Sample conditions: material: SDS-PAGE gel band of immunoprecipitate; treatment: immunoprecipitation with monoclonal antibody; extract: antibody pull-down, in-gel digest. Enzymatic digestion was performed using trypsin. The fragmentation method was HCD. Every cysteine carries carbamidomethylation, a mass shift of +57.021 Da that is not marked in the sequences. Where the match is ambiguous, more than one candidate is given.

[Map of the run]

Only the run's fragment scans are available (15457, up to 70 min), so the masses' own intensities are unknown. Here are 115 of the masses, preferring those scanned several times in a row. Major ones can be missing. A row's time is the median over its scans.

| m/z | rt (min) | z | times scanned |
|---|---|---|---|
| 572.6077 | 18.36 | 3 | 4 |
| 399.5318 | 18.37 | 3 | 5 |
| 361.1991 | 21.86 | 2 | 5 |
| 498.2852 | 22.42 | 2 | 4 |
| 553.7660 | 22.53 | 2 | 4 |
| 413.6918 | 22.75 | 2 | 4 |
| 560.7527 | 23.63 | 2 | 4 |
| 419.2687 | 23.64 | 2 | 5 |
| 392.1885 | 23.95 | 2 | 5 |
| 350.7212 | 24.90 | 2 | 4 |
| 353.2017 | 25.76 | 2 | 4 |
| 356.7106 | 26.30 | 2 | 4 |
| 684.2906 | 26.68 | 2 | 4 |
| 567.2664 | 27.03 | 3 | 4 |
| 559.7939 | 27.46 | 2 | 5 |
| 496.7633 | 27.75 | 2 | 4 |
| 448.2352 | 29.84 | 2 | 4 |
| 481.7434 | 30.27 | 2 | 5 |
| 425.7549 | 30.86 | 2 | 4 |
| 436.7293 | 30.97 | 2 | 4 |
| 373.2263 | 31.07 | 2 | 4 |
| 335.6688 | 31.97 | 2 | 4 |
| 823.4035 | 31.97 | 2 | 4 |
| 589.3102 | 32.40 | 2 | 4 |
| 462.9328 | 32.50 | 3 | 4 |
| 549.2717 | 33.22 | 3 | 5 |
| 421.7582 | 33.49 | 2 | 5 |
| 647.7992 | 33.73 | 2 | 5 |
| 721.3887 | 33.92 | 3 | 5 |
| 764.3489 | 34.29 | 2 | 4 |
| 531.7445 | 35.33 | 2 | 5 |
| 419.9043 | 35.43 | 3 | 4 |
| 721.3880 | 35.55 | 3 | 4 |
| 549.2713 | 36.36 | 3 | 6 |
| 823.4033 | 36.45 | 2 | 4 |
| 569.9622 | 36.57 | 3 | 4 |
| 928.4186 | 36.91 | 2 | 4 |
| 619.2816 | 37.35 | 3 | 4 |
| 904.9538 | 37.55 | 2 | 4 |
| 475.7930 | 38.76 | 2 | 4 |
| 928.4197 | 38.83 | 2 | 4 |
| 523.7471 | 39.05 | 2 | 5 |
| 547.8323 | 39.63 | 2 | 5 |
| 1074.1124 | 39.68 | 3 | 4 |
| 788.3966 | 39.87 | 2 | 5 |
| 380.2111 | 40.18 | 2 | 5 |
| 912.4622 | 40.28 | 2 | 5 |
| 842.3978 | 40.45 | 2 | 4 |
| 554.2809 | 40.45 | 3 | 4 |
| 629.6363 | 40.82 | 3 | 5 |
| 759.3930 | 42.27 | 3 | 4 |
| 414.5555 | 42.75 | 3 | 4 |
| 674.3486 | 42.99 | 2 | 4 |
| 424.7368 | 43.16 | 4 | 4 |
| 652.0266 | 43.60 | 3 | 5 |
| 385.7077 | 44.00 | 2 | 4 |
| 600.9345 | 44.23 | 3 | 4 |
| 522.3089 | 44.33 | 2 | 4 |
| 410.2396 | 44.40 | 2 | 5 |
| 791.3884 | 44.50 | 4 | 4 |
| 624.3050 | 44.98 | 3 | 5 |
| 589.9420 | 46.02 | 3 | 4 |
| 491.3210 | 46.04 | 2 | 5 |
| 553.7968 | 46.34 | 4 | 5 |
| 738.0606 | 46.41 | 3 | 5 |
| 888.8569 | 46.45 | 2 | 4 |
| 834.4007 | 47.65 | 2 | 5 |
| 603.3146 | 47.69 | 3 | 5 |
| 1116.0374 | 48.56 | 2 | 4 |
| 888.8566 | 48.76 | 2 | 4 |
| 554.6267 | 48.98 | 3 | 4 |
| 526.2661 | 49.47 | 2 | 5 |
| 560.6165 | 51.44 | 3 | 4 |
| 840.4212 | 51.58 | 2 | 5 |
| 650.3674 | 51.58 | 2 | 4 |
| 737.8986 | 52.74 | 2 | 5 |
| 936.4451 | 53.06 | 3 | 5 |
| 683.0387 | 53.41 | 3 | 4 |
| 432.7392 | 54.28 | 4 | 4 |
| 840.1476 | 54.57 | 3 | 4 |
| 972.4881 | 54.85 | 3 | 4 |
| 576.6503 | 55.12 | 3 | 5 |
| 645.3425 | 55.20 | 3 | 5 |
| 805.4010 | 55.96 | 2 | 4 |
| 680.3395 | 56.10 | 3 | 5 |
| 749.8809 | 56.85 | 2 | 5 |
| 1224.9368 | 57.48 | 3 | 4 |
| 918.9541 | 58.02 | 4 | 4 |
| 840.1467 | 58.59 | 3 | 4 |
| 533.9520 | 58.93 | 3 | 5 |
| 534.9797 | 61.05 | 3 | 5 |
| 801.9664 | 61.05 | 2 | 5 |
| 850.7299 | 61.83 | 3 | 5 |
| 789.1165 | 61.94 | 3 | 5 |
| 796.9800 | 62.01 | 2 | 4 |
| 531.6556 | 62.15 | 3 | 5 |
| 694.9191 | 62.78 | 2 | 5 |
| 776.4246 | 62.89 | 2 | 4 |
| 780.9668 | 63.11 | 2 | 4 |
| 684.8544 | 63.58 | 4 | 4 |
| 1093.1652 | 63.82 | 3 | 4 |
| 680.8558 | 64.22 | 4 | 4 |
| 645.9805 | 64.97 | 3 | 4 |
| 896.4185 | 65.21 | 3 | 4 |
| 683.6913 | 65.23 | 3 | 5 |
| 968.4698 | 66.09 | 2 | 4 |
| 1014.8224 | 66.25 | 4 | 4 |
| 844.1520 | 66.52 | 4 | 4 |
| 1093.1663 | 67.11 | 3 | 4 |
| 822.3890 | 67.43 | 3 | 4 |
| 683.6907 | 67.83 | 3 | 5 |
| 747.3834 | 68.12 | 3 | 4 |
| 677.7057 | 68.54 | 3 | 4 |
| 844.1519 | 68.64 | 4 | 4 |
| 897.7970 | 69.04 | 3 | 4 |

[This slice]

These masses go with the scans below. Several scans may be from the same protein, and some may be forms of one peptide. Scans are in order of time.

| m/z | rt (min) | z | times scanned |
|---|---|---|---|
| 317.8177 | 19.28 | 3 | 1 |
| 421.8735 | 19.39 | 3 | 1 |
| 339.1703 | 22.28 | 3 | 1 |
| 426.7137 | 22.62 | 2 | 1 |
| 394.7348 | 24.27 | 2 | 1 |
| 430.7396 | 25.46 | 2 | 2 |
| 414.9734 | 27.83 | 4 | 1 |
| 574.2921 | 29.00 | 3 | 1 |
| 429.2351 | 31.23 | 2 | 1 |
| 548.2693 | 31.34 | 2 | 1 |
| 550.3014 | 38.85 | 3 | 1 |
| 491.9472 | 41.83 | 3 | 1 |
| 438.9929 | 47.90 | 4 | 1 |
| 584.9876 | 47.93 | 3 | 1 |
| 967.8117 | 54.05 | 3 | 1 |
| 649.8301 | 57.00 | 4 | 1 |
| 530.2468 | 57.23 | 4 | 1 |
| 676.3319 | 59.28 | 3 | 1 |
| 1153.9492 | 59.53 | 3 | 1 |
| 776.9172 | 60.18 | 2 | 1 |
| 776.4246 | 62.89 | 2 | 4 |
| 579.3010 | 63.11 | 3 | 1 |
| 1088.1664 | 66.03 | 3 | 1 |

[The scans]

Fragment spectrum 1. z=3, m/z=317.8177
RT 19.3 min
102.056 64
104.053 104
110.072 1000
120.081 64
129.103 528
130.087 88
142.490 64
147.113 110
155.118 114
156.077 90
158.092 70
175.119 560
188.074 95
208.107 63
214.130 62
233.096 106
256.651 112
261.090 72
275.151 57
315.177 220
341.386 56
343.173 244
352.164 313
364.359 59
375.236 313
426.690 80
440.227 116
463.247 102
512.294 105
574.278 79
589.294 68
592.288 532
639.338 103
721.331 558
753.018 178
Potential peptides:
#1 VMEECKR: very strong, 99%
Identified fragments:
y1	175.119
y5	721.331
y4	592.288
y5-18^2+	352.164
immonium M	104.053
y3	463.247
y6^2+	426.690
y4-18	574.278
y1-17	158.092
immonium E	102.056
Probably co-isolated: RGEPHVTR [z=3] - b2 214.130, b3 343.173, y3 375.236, b4 440.227, y4 512.294

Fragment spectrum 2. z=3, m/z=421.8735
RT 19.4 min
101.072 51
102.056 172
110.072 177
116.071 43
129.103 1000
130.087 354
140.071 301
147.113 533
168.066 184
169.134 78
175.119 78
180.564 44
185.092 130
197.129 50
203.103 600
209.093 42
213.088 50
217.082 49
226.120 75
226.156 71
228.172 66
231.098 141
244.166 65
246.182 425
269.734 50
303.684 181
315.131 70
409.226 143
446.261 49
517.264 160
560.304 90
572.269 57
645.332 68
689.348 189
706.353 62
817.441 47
Potential peptides:
#1 TETDKENAEVK: very strong, 99%
Identified fragments:
y1-18	129.103
a2	203.103
y1	147.113
y2	246.182
y1-17	130.087
y6	689.348
immonium E	102.056
y9^2+	517.264
y7^2+	409.226
b2	231.098
y5	560.304
int(ENA)	315.131
y2-18	228.172
b2-18	213.088
int(TD)	217.082
y4	446.261
y7	817.441

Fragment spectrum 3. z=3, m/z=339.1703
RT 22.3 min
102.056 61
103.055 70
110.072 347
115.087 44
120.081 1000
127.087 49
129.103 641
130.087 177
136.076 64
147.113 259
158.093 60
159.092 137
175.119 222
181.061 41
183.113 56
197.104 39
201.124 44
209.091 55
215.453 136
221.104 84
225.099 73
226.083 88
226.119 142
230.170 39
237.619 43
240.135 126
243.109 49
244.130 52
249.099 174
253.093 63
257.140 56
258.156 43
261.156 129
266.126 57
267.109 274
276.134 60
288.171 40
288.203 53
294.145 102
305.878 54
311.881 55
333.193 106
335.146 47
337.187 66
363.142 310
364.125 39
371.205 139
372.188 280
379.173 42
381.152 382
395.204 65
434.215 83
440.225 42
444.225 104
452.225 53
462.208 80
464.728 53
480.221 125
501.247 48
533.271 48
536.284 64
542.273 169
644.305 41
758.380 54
Potential peptides:
#1 EHNVFQNK: very strong, 98%
Identified fragments:
immonium F	120.081
y1-18	129.103
b3	381.152
immonium H	110.072
b3-18	363.142
y3-17	372.188
b2	267.109
y1	147.113
y1-17	130.087
b2-18	249.099
y3-18	371.205
y2	261.156
b4	480.221
b4-18	462.208
y4	536.284
a1	102.056
int(FQ)	276.134
a4	452.225
y2-17	244.130
int(QN)	243.109
b3-17	364.125

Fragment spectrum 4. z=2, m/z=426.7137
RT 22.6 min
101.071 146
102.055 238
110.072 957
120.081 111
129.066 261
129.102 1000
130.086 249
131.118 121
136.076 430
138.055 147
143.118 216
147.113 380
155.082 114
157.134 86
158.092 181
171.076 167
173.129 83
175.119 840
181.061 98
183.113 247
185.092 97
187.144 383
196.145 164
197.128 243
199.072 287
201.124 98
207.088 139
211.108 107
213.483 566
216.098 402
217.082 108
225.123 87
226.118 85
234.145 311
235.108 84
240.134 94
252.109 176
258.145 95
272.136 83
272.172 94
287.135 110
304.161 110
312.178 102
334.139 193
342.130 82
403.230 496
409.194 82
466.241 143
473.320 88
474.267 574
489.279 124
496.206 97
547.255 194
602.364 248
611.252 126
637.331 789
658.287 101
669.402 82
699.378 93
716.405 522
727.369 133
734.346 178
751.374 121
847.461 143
Potential peptides:
#1 TNYAVER: very strong, 99%
Identified fragments:
y1	175.119
y5	637.331
y4	474.267
y3	403.230
immonium Y	136.076
b2	216.098
b2-17	199.072
immonium E	102.055
y1-17	158.092
y6-17	734.346
y6	751.374
y2	304.161
y2-17	287.135

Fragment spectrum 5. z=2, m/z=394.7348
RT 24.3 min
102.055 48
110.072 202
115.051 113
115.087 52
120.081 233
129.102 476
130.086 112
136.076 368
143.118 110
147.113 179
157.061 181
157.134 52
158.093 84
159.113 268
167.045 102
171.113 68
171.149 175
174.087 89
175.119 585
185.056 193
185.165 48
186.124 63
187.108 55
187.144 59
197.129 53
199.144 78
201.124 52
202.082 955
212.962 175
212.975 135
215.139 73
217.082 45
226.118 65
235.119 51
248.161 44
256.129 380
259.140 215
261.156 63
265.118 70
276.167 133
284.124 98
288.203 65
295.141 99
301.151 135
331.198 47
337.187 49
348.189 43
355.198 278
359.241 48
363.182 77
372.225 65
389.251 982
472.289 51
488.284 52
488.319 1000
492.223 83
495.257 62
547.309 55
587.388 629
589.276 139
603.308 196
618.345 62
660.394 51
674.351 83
Potential peptides:
#1 SNVVITR: very strong, 99%
Identified fragments:
y4	488.319
y3	389.251
b2	202.082
y5	587.388
y1	175.119
y2-17	259.140
b2-17	185.056
int(VV-28)	171.149
b3	301.151
y2	276.167
b3-17	284.124
a2	174.087
y1-17	158.093
int(VV)	199.144
int(IT)	215.139
y3-17	372.225
int(IT-28)	187.144
int(IT-18)	197.129

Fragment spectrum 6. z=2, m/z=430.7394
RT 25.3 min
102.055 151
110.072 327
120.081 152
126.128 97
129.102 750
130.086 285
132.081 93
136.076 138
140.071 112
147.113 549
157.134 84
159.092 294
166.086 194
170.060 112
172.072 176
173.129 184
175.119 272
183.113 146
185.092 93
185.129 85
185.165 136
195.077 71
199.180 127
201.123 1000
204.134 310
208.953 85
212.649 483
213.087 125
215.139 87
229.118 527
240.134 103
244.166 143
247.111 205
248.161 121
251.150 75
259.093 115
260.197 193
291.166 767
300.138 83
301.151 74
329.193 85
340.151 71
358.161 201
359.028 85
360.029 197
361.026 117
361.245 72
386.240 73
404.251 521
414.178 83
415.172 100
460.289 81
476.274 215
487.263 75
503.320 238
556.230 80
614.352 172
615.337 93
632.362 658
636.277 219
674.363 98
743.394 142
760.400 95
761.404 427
Potential peptides:
#1 VEEVLSGK: very strong, 99%
Identified fragments:
a2	201.123
y3	291.166
y1-18	129.102
y6	632.362
y1	147.113
b2	229.118
y4	404.251
y7	761.404
y2	204.134
y1-17	130.086
y5	503.320
b3	358.161
y6-18	614.352
immonium E	102.055
y7-18	743.394
int(EE)	259.093
y6-17	615.337
y4-18	386.240
b3-18	340.151

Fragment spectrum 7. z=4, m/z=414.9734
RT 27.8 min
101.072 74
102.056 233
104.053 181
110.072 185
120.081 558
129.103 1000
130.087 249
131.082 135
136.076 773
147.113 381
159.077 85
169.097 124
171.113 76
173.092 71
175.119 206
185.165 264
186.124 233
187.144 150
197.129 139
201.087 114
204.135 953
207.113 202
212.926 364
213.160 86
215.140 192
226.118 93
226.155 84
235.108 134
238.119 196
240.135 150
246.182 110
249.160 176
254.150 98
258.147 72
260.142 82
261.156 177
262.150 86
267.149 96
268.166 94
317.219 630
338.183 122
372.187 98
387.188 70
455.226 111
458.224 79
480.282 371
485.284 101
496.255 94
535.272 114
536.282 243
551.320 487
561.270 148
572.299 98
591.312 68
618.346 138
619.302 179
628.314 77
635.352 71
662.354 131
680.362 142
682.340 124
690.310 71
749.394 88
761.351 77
Against scan 3, the neutral mass is about 641.38 Da heavier. The peaks in common include scan 3's y1, y2 and y4.
Potential peptides:
#1 IGTLEKEHNVFQNK: very strong, 99%
Identified fragments:
y1-18	129.103
immonium F	120.081
y1	147.113
y1-17	130.087
y4	536.282
immonium E	102.056
immonium H	110.072
y2	261.156
y2^2+	131.082
y3-17	372.187
y9^2+	572.299
b3-18	254.150
y12^3+	496.255
y6	749.394
b2	171.113
immonium Q	101.072
y5	635.352
int(EKE)	387.188
Probably co-isolated: MKETAEAYLGK [z=3] - y2 204.135, b2 260.142, y3 317.219, y4 480.282, y5 551.320, b5 561.270, y6 680.362, b6 690.310, b7 761.351

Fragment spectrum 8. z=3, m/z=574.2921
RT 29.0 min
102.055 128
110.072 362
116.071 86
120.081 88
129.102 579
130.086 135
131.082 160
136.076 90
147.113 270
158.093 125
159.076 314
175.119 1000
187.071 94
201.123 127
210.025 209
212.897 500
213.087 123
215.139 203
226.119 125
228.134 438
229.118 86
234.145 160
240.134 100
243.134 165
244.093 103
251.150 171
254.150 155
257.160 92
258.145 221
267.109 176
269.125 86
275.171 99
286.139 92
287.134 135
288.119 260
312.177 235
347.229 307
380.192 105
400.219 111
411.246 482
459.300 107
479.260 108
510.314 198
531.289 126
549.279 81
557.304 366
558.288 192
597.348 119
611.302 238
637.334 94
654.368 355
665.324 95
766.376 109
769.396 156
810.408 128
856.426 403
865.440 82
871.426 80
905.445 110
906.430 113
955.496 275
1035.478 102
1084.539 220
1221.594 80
Potential peptides: no peptide assigned

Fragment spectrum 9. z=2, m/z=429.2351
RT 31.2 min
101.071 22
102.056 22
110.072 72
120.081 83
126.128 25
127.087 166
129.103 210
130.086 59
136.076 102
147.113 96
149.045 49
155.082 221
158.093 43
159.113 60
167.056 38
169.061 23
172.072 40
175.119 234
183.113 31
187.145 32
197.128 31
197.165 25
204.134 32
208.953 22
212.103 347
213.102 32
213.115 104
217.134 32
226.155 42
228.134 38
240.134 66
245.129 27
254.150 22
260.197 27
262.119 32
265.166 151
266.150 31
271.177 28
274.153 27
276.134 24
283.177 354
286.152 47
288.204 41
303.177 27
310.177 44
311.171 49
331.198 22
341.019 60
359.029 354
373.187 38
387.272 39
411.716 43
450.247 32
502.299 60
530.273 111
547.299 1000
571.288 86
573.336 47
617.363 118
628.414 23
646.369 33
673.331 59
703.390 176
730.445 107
Potential peptides:
#1 GPGVPFQR: very strong, 99%
Identified fragments:
y4	547.299
a4	283.177
b3	212.103
y1	175.119
b2	155.082
y6	703.390
a2	127.087
y4-17	530.273
immonium F	120.081
b4	311.171
y2-17	286.152
y1-17	158.093
int(PFQ)	373.187
y5	646.369
y3	450.247
int(PF-28)	217.134
int(VP)	197.128
int(PF)	245.129
y2	303.177
y4^2+	274.153
int(FQ)	276.134
int(PGV)	254.150
immonium Q	101.071

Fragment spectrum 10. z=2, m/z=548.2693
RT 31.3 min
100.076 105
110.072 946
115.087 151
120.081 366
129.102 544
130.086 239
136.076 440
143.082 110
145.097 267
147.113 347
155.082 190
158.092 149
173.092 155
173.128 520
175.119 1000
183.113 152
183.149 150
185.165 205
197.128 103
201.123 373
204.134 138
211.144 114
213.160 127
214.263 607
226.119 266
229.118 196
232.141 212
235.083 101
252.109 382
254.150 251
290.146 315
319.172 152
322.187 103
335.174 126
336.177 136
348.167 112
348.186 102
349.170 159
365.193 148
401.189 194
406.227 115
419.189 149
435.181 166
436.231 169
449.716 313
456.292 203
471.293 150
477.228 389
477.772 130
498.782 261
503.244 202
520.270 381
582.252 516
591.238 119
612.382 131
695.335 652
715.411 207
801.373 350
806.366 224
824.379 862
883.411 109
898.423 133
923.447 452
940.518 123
Potential peptides:
#1 ATVELYEDR: very strong, 99%
Identified fragments:
y1	175.119
y6	824.379
y5	695.335
y4	582.252
y7	923.447
immonium Y	136.076
y2	290.146
a2	145.097
b3-18	254.150
y6-18	806.366
b2-18	155.082
b2	173.092
y1-17	158.092
y3	419.189

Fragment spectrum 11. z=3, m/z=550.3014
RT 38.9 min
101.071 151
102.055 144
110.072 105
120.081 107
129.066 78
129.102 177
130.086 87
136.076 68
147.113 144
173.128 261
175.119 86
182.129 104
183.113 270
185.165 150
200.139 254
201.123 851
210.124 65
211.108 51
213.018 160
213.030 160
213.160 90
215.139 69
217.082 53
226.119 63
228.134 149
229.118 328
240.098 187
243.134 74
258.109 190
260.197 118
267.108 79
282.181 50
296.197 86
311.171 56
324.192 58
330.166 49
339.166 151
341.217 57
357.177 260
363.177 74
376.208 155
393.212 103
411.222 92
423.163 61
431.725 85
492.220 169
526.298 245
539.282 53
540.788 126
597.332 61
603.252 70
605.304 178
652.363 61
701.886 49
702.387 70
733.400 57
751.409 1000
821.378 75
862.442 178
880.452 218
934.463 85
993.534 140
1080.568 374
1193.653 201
Potential peptides:
#1 VEQVLSLEPQHELK: very strong, 99%
Identified fragments:
y6	751.409
a2	201.123
y9	1080.568
b2	229.118
b3	357.177
int(QV-28)	200.139
y4	526.298
y7	880.452
y10	1193.653
int(EQ)	258.109
int(EQ-18)	240.098
int(PQHEL)	605.304
y7-18	862.442
y1-18	129.102
int(EPQH)	492.220
y6^2+	376.208
b3-18	339.166
immonium Q	101.071
int(VL-28)	185.165
int(QV)	228.134
y1	147.113
immonium E	102.055
y8	993.534
y9^2+	540.788
y2	260.197
immonium H	110.072
int(VL)	213.160
y1-17	130.086
y7-18^2+	431.725
int(HE)	267.108
int(LE)	243.134
int(PQH)	363.177
y12-18^2+ 13C	702.387
int(LE-28)	215.139
int(PQ)	226.119
y10^2+	597.332
y6-18	733.400
int(QVL)	341.217
b2-18	211.108
y12-18^2+	701.886
int(SLE)	330.166

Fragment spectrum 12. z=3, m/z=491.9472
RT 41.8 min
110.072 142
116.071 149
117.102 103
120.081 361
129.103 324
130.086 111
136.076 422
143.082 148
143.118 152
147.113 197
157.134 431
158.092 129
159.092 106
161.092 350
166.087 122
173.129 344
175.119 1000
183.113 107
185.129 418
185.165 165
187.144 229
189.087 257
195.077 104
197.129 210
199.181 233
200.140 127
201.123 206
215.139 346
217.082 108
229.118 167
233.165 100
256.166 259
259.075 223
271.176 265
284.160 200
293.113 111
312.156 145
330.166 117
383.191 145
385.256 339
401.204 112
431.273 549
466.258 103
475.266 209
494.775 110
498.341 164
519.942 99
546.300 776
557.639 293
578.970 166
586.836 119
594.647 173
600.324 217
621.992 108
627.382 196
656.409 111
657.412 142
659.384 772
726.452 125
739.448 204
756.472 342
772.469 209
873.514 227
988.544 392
Potential peptides:
#1 TSIAIDTIIN(deam)QKR: very strong, 99%
Identified fragments:
y1	175.119
y4	546.300
y5	659.384
y3	431.273
y8	988.544
a2	161.092
b2	189.087
y7	873.514
y6	772.469
b3-18	284.160
int(IDT-18)	312.156
y1-17	158.092
y10^2+	586.836
int(IDT)	330.166
int(AIDT)	401.204
y8^2+	494.775

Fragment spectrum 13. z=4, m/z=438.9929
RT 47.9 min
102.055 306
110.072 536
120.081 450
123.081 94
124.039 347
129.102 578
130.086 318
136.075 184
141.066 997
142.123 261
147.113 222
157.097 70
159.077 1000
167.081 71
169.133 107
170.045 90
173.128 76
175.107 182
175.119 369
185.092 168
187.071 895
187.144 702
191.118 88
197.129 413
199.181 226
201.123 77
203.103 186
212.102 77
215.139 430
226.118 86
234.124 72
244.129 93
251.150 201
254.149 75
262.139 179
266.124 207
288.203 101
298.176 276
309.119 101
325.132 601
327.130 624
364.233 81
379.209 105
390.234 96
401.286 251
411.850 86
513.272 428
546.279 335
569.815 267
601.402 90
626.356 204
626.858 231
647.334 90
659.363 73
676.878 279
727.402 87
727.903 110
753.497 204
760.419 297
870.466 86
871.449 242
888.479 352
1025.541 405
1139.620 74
Potential peptides:
#1 GELTTLIHQLQEKDK: very strong, 99%
Identified fragments:
a2	159.077
b2	187.071
y1-18	129.102
immonium H	110.072
y8^2+	513.272
y8	1025.541
y7	888.479
y1-17	130.086
immonium E	102.055
y6	760.419
y11^2+	676.878
y9^2+	569.815
y7-17	871.449
y10^2+ 13C	626.858
y1	147.113
y10^2+	626.356
y2	262.139
y12^2+ 13C	727.903
int(IHQ)	379.209
y3	390.234
y2-18	244.129
y5	647.334
y12^2+	727.402
y7-18	870.466
int(LIH)	364.233

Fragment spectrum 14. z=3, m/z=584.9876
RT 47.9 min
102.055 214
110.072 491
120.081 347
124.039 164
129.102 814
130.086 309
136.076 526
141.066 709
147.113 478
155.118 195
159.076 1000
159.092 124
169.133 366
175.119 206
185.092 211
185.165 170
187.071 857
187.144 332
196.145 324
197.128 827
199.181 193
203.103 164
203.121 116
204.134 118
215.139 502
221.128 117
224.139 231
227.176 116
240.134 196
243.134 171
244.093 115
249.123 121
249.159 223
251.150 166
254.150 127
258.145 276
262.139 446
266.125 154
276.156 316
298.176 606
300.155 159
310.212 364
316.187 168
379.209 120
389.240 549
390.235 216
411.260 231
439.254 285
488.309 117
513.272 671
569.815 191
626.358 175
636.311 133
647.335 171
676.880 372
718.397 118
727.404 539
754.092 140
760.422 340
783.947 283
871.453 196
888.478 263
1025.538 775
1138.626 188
The same neutral mass as scan 13, at another charge and at about the same time. The peaks in common include scan 13's y6, y7, y8, y8^2+, y9^2+, y10^2+, y11^2+ and y12^2+.
Potential peptides:
#1 GELTTLIHQLQEKDK: very strong, 99%
Identified fragments:
a2	159.076
b2	187.071
int(LT-18)	197.128
y1-18	129.102
y8	1025.538
y8^2+	513.272
int(LTT-18)	298.176
y12^2+	727.404
int(LT)	215.139
immonium H	110.072
y1	147.113
y2	262.139
y11^2+	676.880
y6	760.422
int(LT-28)	187.144
y1-17	130.086
y13^2+	783.947
int(EK)	258.145
y7	888.478
y3	390.235
immonium E	102.055
int(TT-18)	185.092
y7-17	871.453
int(EK-18)	240.134
int(LI-28)	199.181
y9^2+	569.815
y9	1138.626
y10^2+	626.358
y5	647.335
int(EL)	243.134
int(LTT)	316.187
int(IH)	251.150
int(TT)	203.103
b3	300.155
int(HQ)	266.125
int(IHQ)	379.209
y12-18^2+	718.397
int(LI)	227.176

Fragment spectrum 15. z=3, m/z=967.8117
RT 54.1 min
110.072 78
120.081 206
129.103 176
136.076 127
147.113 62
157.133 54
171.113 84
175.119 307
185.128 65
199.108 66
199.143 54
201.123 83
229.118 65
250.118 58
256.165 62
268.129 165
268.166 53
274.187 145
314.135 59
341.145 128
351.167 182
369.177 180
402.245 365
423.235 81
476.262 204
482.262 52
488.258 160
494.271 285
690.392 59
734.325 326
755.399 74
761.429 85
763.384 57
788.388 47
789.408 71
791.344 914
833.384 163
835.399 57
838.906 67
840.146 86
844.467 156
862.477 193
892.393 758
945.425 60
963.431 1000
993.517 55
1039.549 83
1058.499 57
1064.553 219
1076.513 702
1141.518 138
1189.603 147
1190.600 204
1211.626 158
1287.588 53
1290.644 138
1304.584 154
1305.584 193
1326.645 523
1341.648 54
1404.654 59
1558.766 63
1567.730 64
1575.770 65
Potential peptides:
#1 AIHTAPVATMAFDPTSTLLATGGCDGAVR: very strong, 99%
Identified fragments:
y10	963.431
y8	791.344
y9	892.393
y11	1076.513
b13	1326.645
y4	402.245
y7	734.325
y1	175.119
b5	494.271
b11	1064.553
immonium F	120.081
y12 13C	1190.600
b5-18	476.262
b9	862.477
b10-18^2+	488.258
b12	1211.626
b9-18	844.467
y12	1189.603
y2	274.187
y13	1290.644
b8	761.429
int(VA)	171.113
b4	423.235
immonium H	110.072
int(PT)	199.108
y16	1575.770
b2	185.128
y10-18	945.425
b7	690.392
int(DPT)	314.135
y11-18	1058.499
b10	993.517
a2	157.133
int(APV)	268.166
y16^2+	788.388

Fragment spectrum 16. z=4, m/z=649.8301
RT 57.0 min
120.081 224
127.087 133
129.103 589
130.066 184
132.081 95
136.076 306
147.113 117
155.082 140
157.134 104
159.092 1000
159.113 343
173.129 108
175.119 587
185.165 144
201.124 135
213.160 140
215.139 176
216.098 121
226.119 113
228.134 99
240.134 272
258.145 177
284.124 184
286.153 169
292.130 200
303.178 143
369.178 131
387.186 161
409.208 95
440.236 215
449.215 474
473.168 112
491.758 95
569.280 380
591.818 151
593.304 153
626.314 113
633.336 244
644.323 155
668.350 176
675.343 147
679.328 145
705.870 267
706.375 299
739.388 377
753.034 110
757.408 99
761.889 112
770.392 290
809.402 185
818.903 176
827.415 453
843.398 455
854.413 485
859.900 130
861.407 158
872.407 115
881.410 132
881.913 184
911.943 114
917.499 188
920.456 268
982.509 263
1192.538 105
Potential peptides:
#1 EKEISGLWNELDSLKDAVEHQR: very strong, 99%
Identified fragments:
immonium W	159.092
y1	175.119
y7	854.413
y14^2+	827.415
y4	569.280
y6	739.388
y12^2+ 13C	706.375
y13^2+	770.392
b2-18	240.134
y15^2+	920.456
y12^2+	705.870
y8	982.509
y3	440.236
b2	258.145
y14-17^2+	818.903
y5	668.350
y2-17	286.153
b3	387.186
b6	644.323
y10^2+	591.818
y2	303.178
int(IS)	201.124
b3-18	369.178
y15-17^2+	911.943
b6-18	626.314
int(IS-28)	173.129
b7	757.408
y8^2+	491.758

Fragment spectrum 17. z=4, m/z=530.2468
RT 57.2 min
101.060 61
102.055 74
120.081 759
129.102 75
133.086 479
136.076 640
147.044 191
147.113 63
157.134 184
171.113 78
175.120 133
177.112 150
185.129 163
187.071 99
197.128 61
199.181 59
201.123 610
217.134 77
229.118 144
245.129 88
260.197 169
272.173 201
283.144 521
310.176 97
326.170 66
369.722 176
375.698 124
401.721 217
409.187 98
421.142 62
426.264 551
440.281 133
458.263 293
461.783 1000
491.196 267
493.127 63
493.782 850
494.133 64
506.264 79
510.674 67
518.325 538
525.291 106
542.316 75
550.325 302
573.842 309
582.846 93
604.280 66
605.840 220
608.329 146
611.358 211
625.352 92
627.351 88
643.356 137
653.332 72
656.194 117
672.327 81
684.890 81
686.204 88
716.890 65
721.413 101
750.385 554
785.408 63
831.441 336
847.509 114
Potential peptides: not identified

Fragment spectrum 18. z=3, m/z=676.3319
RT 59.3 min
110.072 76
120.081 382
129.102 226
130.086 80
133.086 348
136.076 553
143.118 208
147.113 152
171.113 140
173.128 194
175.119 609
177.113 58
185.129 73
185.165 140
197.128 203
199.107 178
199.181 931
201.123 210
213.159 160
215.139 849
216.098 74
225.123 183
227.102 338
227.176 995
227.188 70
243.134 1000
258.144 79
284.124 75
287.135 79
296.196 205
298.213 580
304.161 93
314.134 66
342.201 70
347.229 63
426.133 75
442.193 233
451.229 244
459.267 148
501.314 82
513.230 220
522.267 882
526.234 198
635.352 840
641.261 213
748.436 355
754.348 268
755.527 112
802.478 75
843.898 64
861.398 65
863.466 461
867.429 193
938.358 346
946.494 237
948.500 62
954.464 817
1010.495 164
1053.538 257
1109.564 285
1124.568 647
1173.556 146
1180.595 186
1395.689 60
Potential peptides:
#1 ELVPESQAYM(ox)DLLAFER: very strong, 99%
Identified fragments:
b2	243.134
y4	522.267
a2	215.139
y5	635.352
y1	175.119
int(LLA)	298.213
immonium Y	136.076
y7	863.466
immonium F	120.081
y6	748.436
y9-64	1109.564
y3	451.229
y8-64	946.494
int(PESQ)	442.193
int(PESQA)	513.230
y10-64	1180.595
b2-18	225.123
y8	1010.495
y9	1173.556
y2	304.161
y2-17	287.135
int(YM(ox)D)	426.133
b3	342.201
int(PES)	314.134
y12-64	1395.689

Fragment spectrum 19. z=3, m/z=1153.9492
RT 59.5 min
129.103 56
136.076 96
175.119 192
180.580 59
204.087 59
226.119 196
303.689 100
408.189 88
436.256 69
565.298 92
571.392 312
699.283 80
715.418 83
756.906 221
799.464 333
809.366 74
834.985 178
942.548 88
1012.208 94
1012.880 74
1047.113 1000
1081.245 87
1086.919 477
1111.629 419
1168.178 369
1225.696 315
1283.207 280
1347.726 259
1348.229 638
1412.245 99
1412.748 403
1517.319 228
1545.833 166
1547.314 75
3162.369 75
Potential peptides: unidentified

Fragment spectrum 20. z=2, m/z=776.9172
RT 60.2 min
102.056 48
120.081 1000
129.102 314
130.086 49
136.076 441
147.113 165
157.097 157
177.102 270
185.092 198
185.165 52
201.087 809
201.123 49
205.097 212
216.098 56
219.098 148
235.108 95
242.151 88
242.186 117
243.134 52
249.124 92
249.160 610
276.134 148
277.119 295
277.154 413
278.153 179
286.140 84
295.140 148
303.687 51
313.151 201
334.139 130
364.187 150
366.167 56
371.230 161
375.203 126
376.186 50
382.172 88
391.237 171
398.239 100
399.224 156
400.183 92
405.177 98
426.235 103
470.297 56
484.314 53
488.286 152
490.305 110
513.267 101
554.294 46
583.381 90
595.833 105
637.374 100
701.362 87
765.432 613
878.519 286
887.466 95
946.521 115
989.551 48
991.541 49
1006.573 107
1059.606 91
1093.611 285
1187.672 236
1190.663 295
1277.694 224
Potential peptides:
#1 LKEIVTN(deam)FLAGFEA: strong, 95%
Identified fragments:
immonium F	120.081
y2-18	201.087
b11	1187.672
b3	371.230
y2	219.098
int(AGF)	276.134
int(GFE)	334.139
b2	242.186
b8	946.521
y4-18	405.177
b9	1059.606
b5	583.381
int(LAG)	242.151
y3	366.167
int(KEIV)	470.297
b4	484.314
int(N(deam)FL)	376.186
immonium E	102.056

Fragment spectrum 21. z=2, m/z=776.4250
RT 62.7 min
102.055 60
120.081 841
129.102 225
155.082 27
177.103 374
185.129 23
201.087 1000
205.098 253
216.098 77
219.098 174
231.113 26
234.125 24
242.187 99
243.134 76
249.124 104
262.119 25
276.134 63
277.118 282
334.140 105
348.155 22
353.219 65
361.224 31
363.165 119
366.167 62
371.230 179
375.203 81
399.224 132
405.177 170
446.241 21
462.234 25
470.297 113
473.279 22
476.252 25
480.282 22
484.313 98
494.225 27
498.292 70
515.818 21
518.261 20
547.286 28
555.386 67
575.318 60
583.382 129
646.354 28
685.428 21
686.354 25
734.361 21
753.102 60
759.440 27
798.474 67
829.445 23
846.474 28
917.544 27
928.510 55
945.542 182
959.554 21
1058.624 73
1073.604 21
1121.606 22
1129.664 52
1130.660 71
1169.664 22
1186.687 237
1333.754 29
Against scan 20, this peptide measures about 0.98 Da lighter. Shared peaks include that scan's b2, b3, b4, b5, y2 and y3. Moved by the same mass: scan 20's b8 to 945.542, b9 to 1058.624, b11 to 1186.687.
Potential peptides:
#1 LKEIVTNFLAGFEA: very strong, 99%
Identified fragments:
y2-18	201.087
immonium F	120.081
int(GF-28)	177.103
int(FE)	277.118
int(GF)	205.098
b11	1186.687
b8	945.542
b3	371.230
y2	219.098
y4-18	405.177
b5	583.382
int(TNF)	363.165
int(KEIV)	470.297
int(GFE)	334.140
int(FE-28)	249.124
b2	242.187
b4	484.313
int(NFL)	375.203
int(TN)	216.098
int(EI)	243.134
b9	1058.624
b10 13C	1130.660
a5	555.386
b7	798.474
b3-18	353.219
int(AGF)	276.134
y3	366.167
immonium E	102.055
b8-17	928.510
b10	1129.664
b12	1333.754
y5	494.225
a8	917.544
int(NF)	262.119
int(VTNF)	462.234
int(TNFL)	476.252
int(NF-28)	234.125
int(LA)	185.129
y3-18	348.155
b11-17	1169.664
b8^2+	473.279
int(NFLA)	446.241

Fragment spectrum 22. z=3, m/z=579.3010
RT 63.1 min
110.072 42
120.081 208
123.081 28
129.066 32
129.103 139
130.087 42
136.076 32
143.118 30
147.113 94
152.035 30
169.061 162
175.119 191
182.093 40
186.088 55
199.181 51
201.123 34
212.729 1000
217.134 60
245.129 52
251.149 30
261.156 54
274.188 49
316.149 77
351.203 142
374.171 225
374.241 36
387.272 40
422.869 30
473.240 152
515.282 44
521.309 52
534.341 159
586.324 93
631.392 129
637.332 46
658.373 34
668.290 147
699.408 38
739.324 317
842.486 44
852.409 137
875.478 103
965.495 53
Potential peptides:
#1 GQPFEVLIIASDDGFK: strong, 90%
Identified fragments:
y7	739.324
int(PFE)	374.171
immonium F	120.081
b2-17	169.061
int(PFEV)	473.240
y6	668.290
y3	351.203
y1-18	129.103
y8	852.409
y1	147.113
int(PFEVL)	586.324
b2	186.088
y9	965.495
y1-17	130.087
int(PFEVLI)	699.408

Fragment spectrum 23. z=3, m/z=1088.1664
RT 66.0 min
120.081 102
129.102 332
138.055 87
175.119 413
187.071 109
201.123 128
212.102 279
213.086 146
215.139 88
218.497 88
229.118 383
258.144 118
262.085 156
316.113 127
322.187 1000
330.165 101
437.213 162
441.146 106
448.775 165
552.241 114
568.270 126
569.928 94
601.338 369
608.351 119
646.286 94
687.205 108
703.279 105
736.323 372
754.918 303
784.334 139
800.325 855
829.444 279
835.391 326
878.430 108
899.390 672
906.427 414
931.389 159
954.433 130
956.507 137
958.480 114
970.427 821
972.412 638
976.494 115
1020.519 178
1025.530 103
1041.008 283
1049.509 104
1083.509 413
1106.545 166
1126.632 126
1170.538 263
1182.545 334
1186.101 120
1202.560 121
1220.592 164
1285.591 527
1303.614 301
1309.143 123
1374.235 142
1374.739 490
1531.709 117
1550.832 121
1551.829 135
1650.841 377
Potential peptides: not identified
Part of the spectrum fits: KMDLIDLEDETIDAEVM(ox)NSLAVTM(ox)DDFR [z=3] - y1 175.119, y2 322.187, y3 437.213, y4 552.241, b5 601.338, y6 800.325, b7 829.444, y7 899.390, y8 970.427, y9 1083.509, y10 1170.538, b10 1202.560, b11 1303.614

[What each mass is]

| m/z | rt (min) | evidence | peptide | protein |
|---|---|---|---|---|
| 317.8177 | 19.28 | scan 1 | VMEECKR | VAPB |
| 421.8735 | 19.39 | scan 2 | TETDKENAEVK | KTN1 |
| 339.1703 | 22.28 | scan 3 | EHNVFQNK | KTN1 |
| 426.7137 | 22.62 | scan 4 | TNYAVER | TBL3 |
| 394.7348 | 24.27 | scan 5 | SNVVITR | KTN1 |
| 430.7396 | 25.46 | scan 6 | VEEVLSGK | FAR1 |
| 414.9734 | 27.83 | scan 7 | IGTLEKEHNVFQNK | KTN1 |
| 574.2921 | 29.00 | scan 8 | not assigned | - |
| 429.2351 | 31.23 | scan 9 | GPGVPFQR | LGALS7 |
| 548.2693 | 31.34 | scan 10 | ATVELYEDR | PDK3 |
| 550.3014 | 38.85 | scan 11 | VEQVLSLEPQHELK | VAPB |
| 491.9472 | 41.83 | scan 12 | TSIAIDTIIN(deam)QKR | ATP5F1A |
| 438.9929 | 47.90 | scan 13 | GELTTLIHQLQEKDK | KTN1 |
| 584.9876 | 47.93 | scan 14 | GELTTLIHQLQEKDK | KTN1 |
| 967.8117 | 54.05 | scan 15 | AIHTAPVATMAFDPTSTLLATGGCDGAVR | TBL3 |
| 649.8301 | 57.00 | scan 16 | EKEISGLWNELDSLKDAVEHQR | KTN1 |
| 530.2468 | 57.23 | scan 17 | not assigned | - |
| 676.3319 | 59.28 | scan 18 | ELVPESQAYM(ox)DLLAFER | SMARCD2 (or a close relative) |
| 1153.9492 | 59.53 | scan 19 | not assigned | - |
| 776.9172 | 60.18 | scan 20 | LKEIVTN(deam)FLAGFEA | ATP5F1A |
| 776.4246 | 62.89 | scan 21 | LKEIVTNFLAGFEA | ATP5F1A |
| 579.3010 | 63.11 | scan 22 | GQPFEVLIIASDDGFK | LGALS7 |
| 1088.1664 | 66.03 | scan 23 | not assigned | - |

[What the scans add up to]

- Scans 1 and 11: 2 peptides of Vesicle-associated membrane protein-associated protein B/C (VAPB, O95292, Homo sapiens). These scans cover residues 4-17 and 169-175 of its 243 residues.
- Scans 2, 3, 5, 7, 13, 14 and 16: 6 peptides of Kinectin (KTN1, Q86UP2, Homo sapiens). These scans cover residues 273-283, 325-339, 369-375, 380-393 and 1005-1026 of its 1357 residues.
- Scans 4 and 15: 2 peptides of Transducin beta-like protein 3 (TBL3, Q12788, Homo sapiens). These scans cover residues 13-19 and 106-134 of its 808 residues.
- Scans 9 and 22: 2 peptides of Galectin-7 (LGALS7, P47929, Homo sapiens). These scans cover residues 76-99 of its 136 residues.
- Scans 12, 20 and 21: 2 peptides of ATP synthase F(1) complex subunit alpha, mitochondrial (ATP5F1A, P25705, Homo sapiens). These scans cover residues 219-231 and 540-553 of its 553 residues.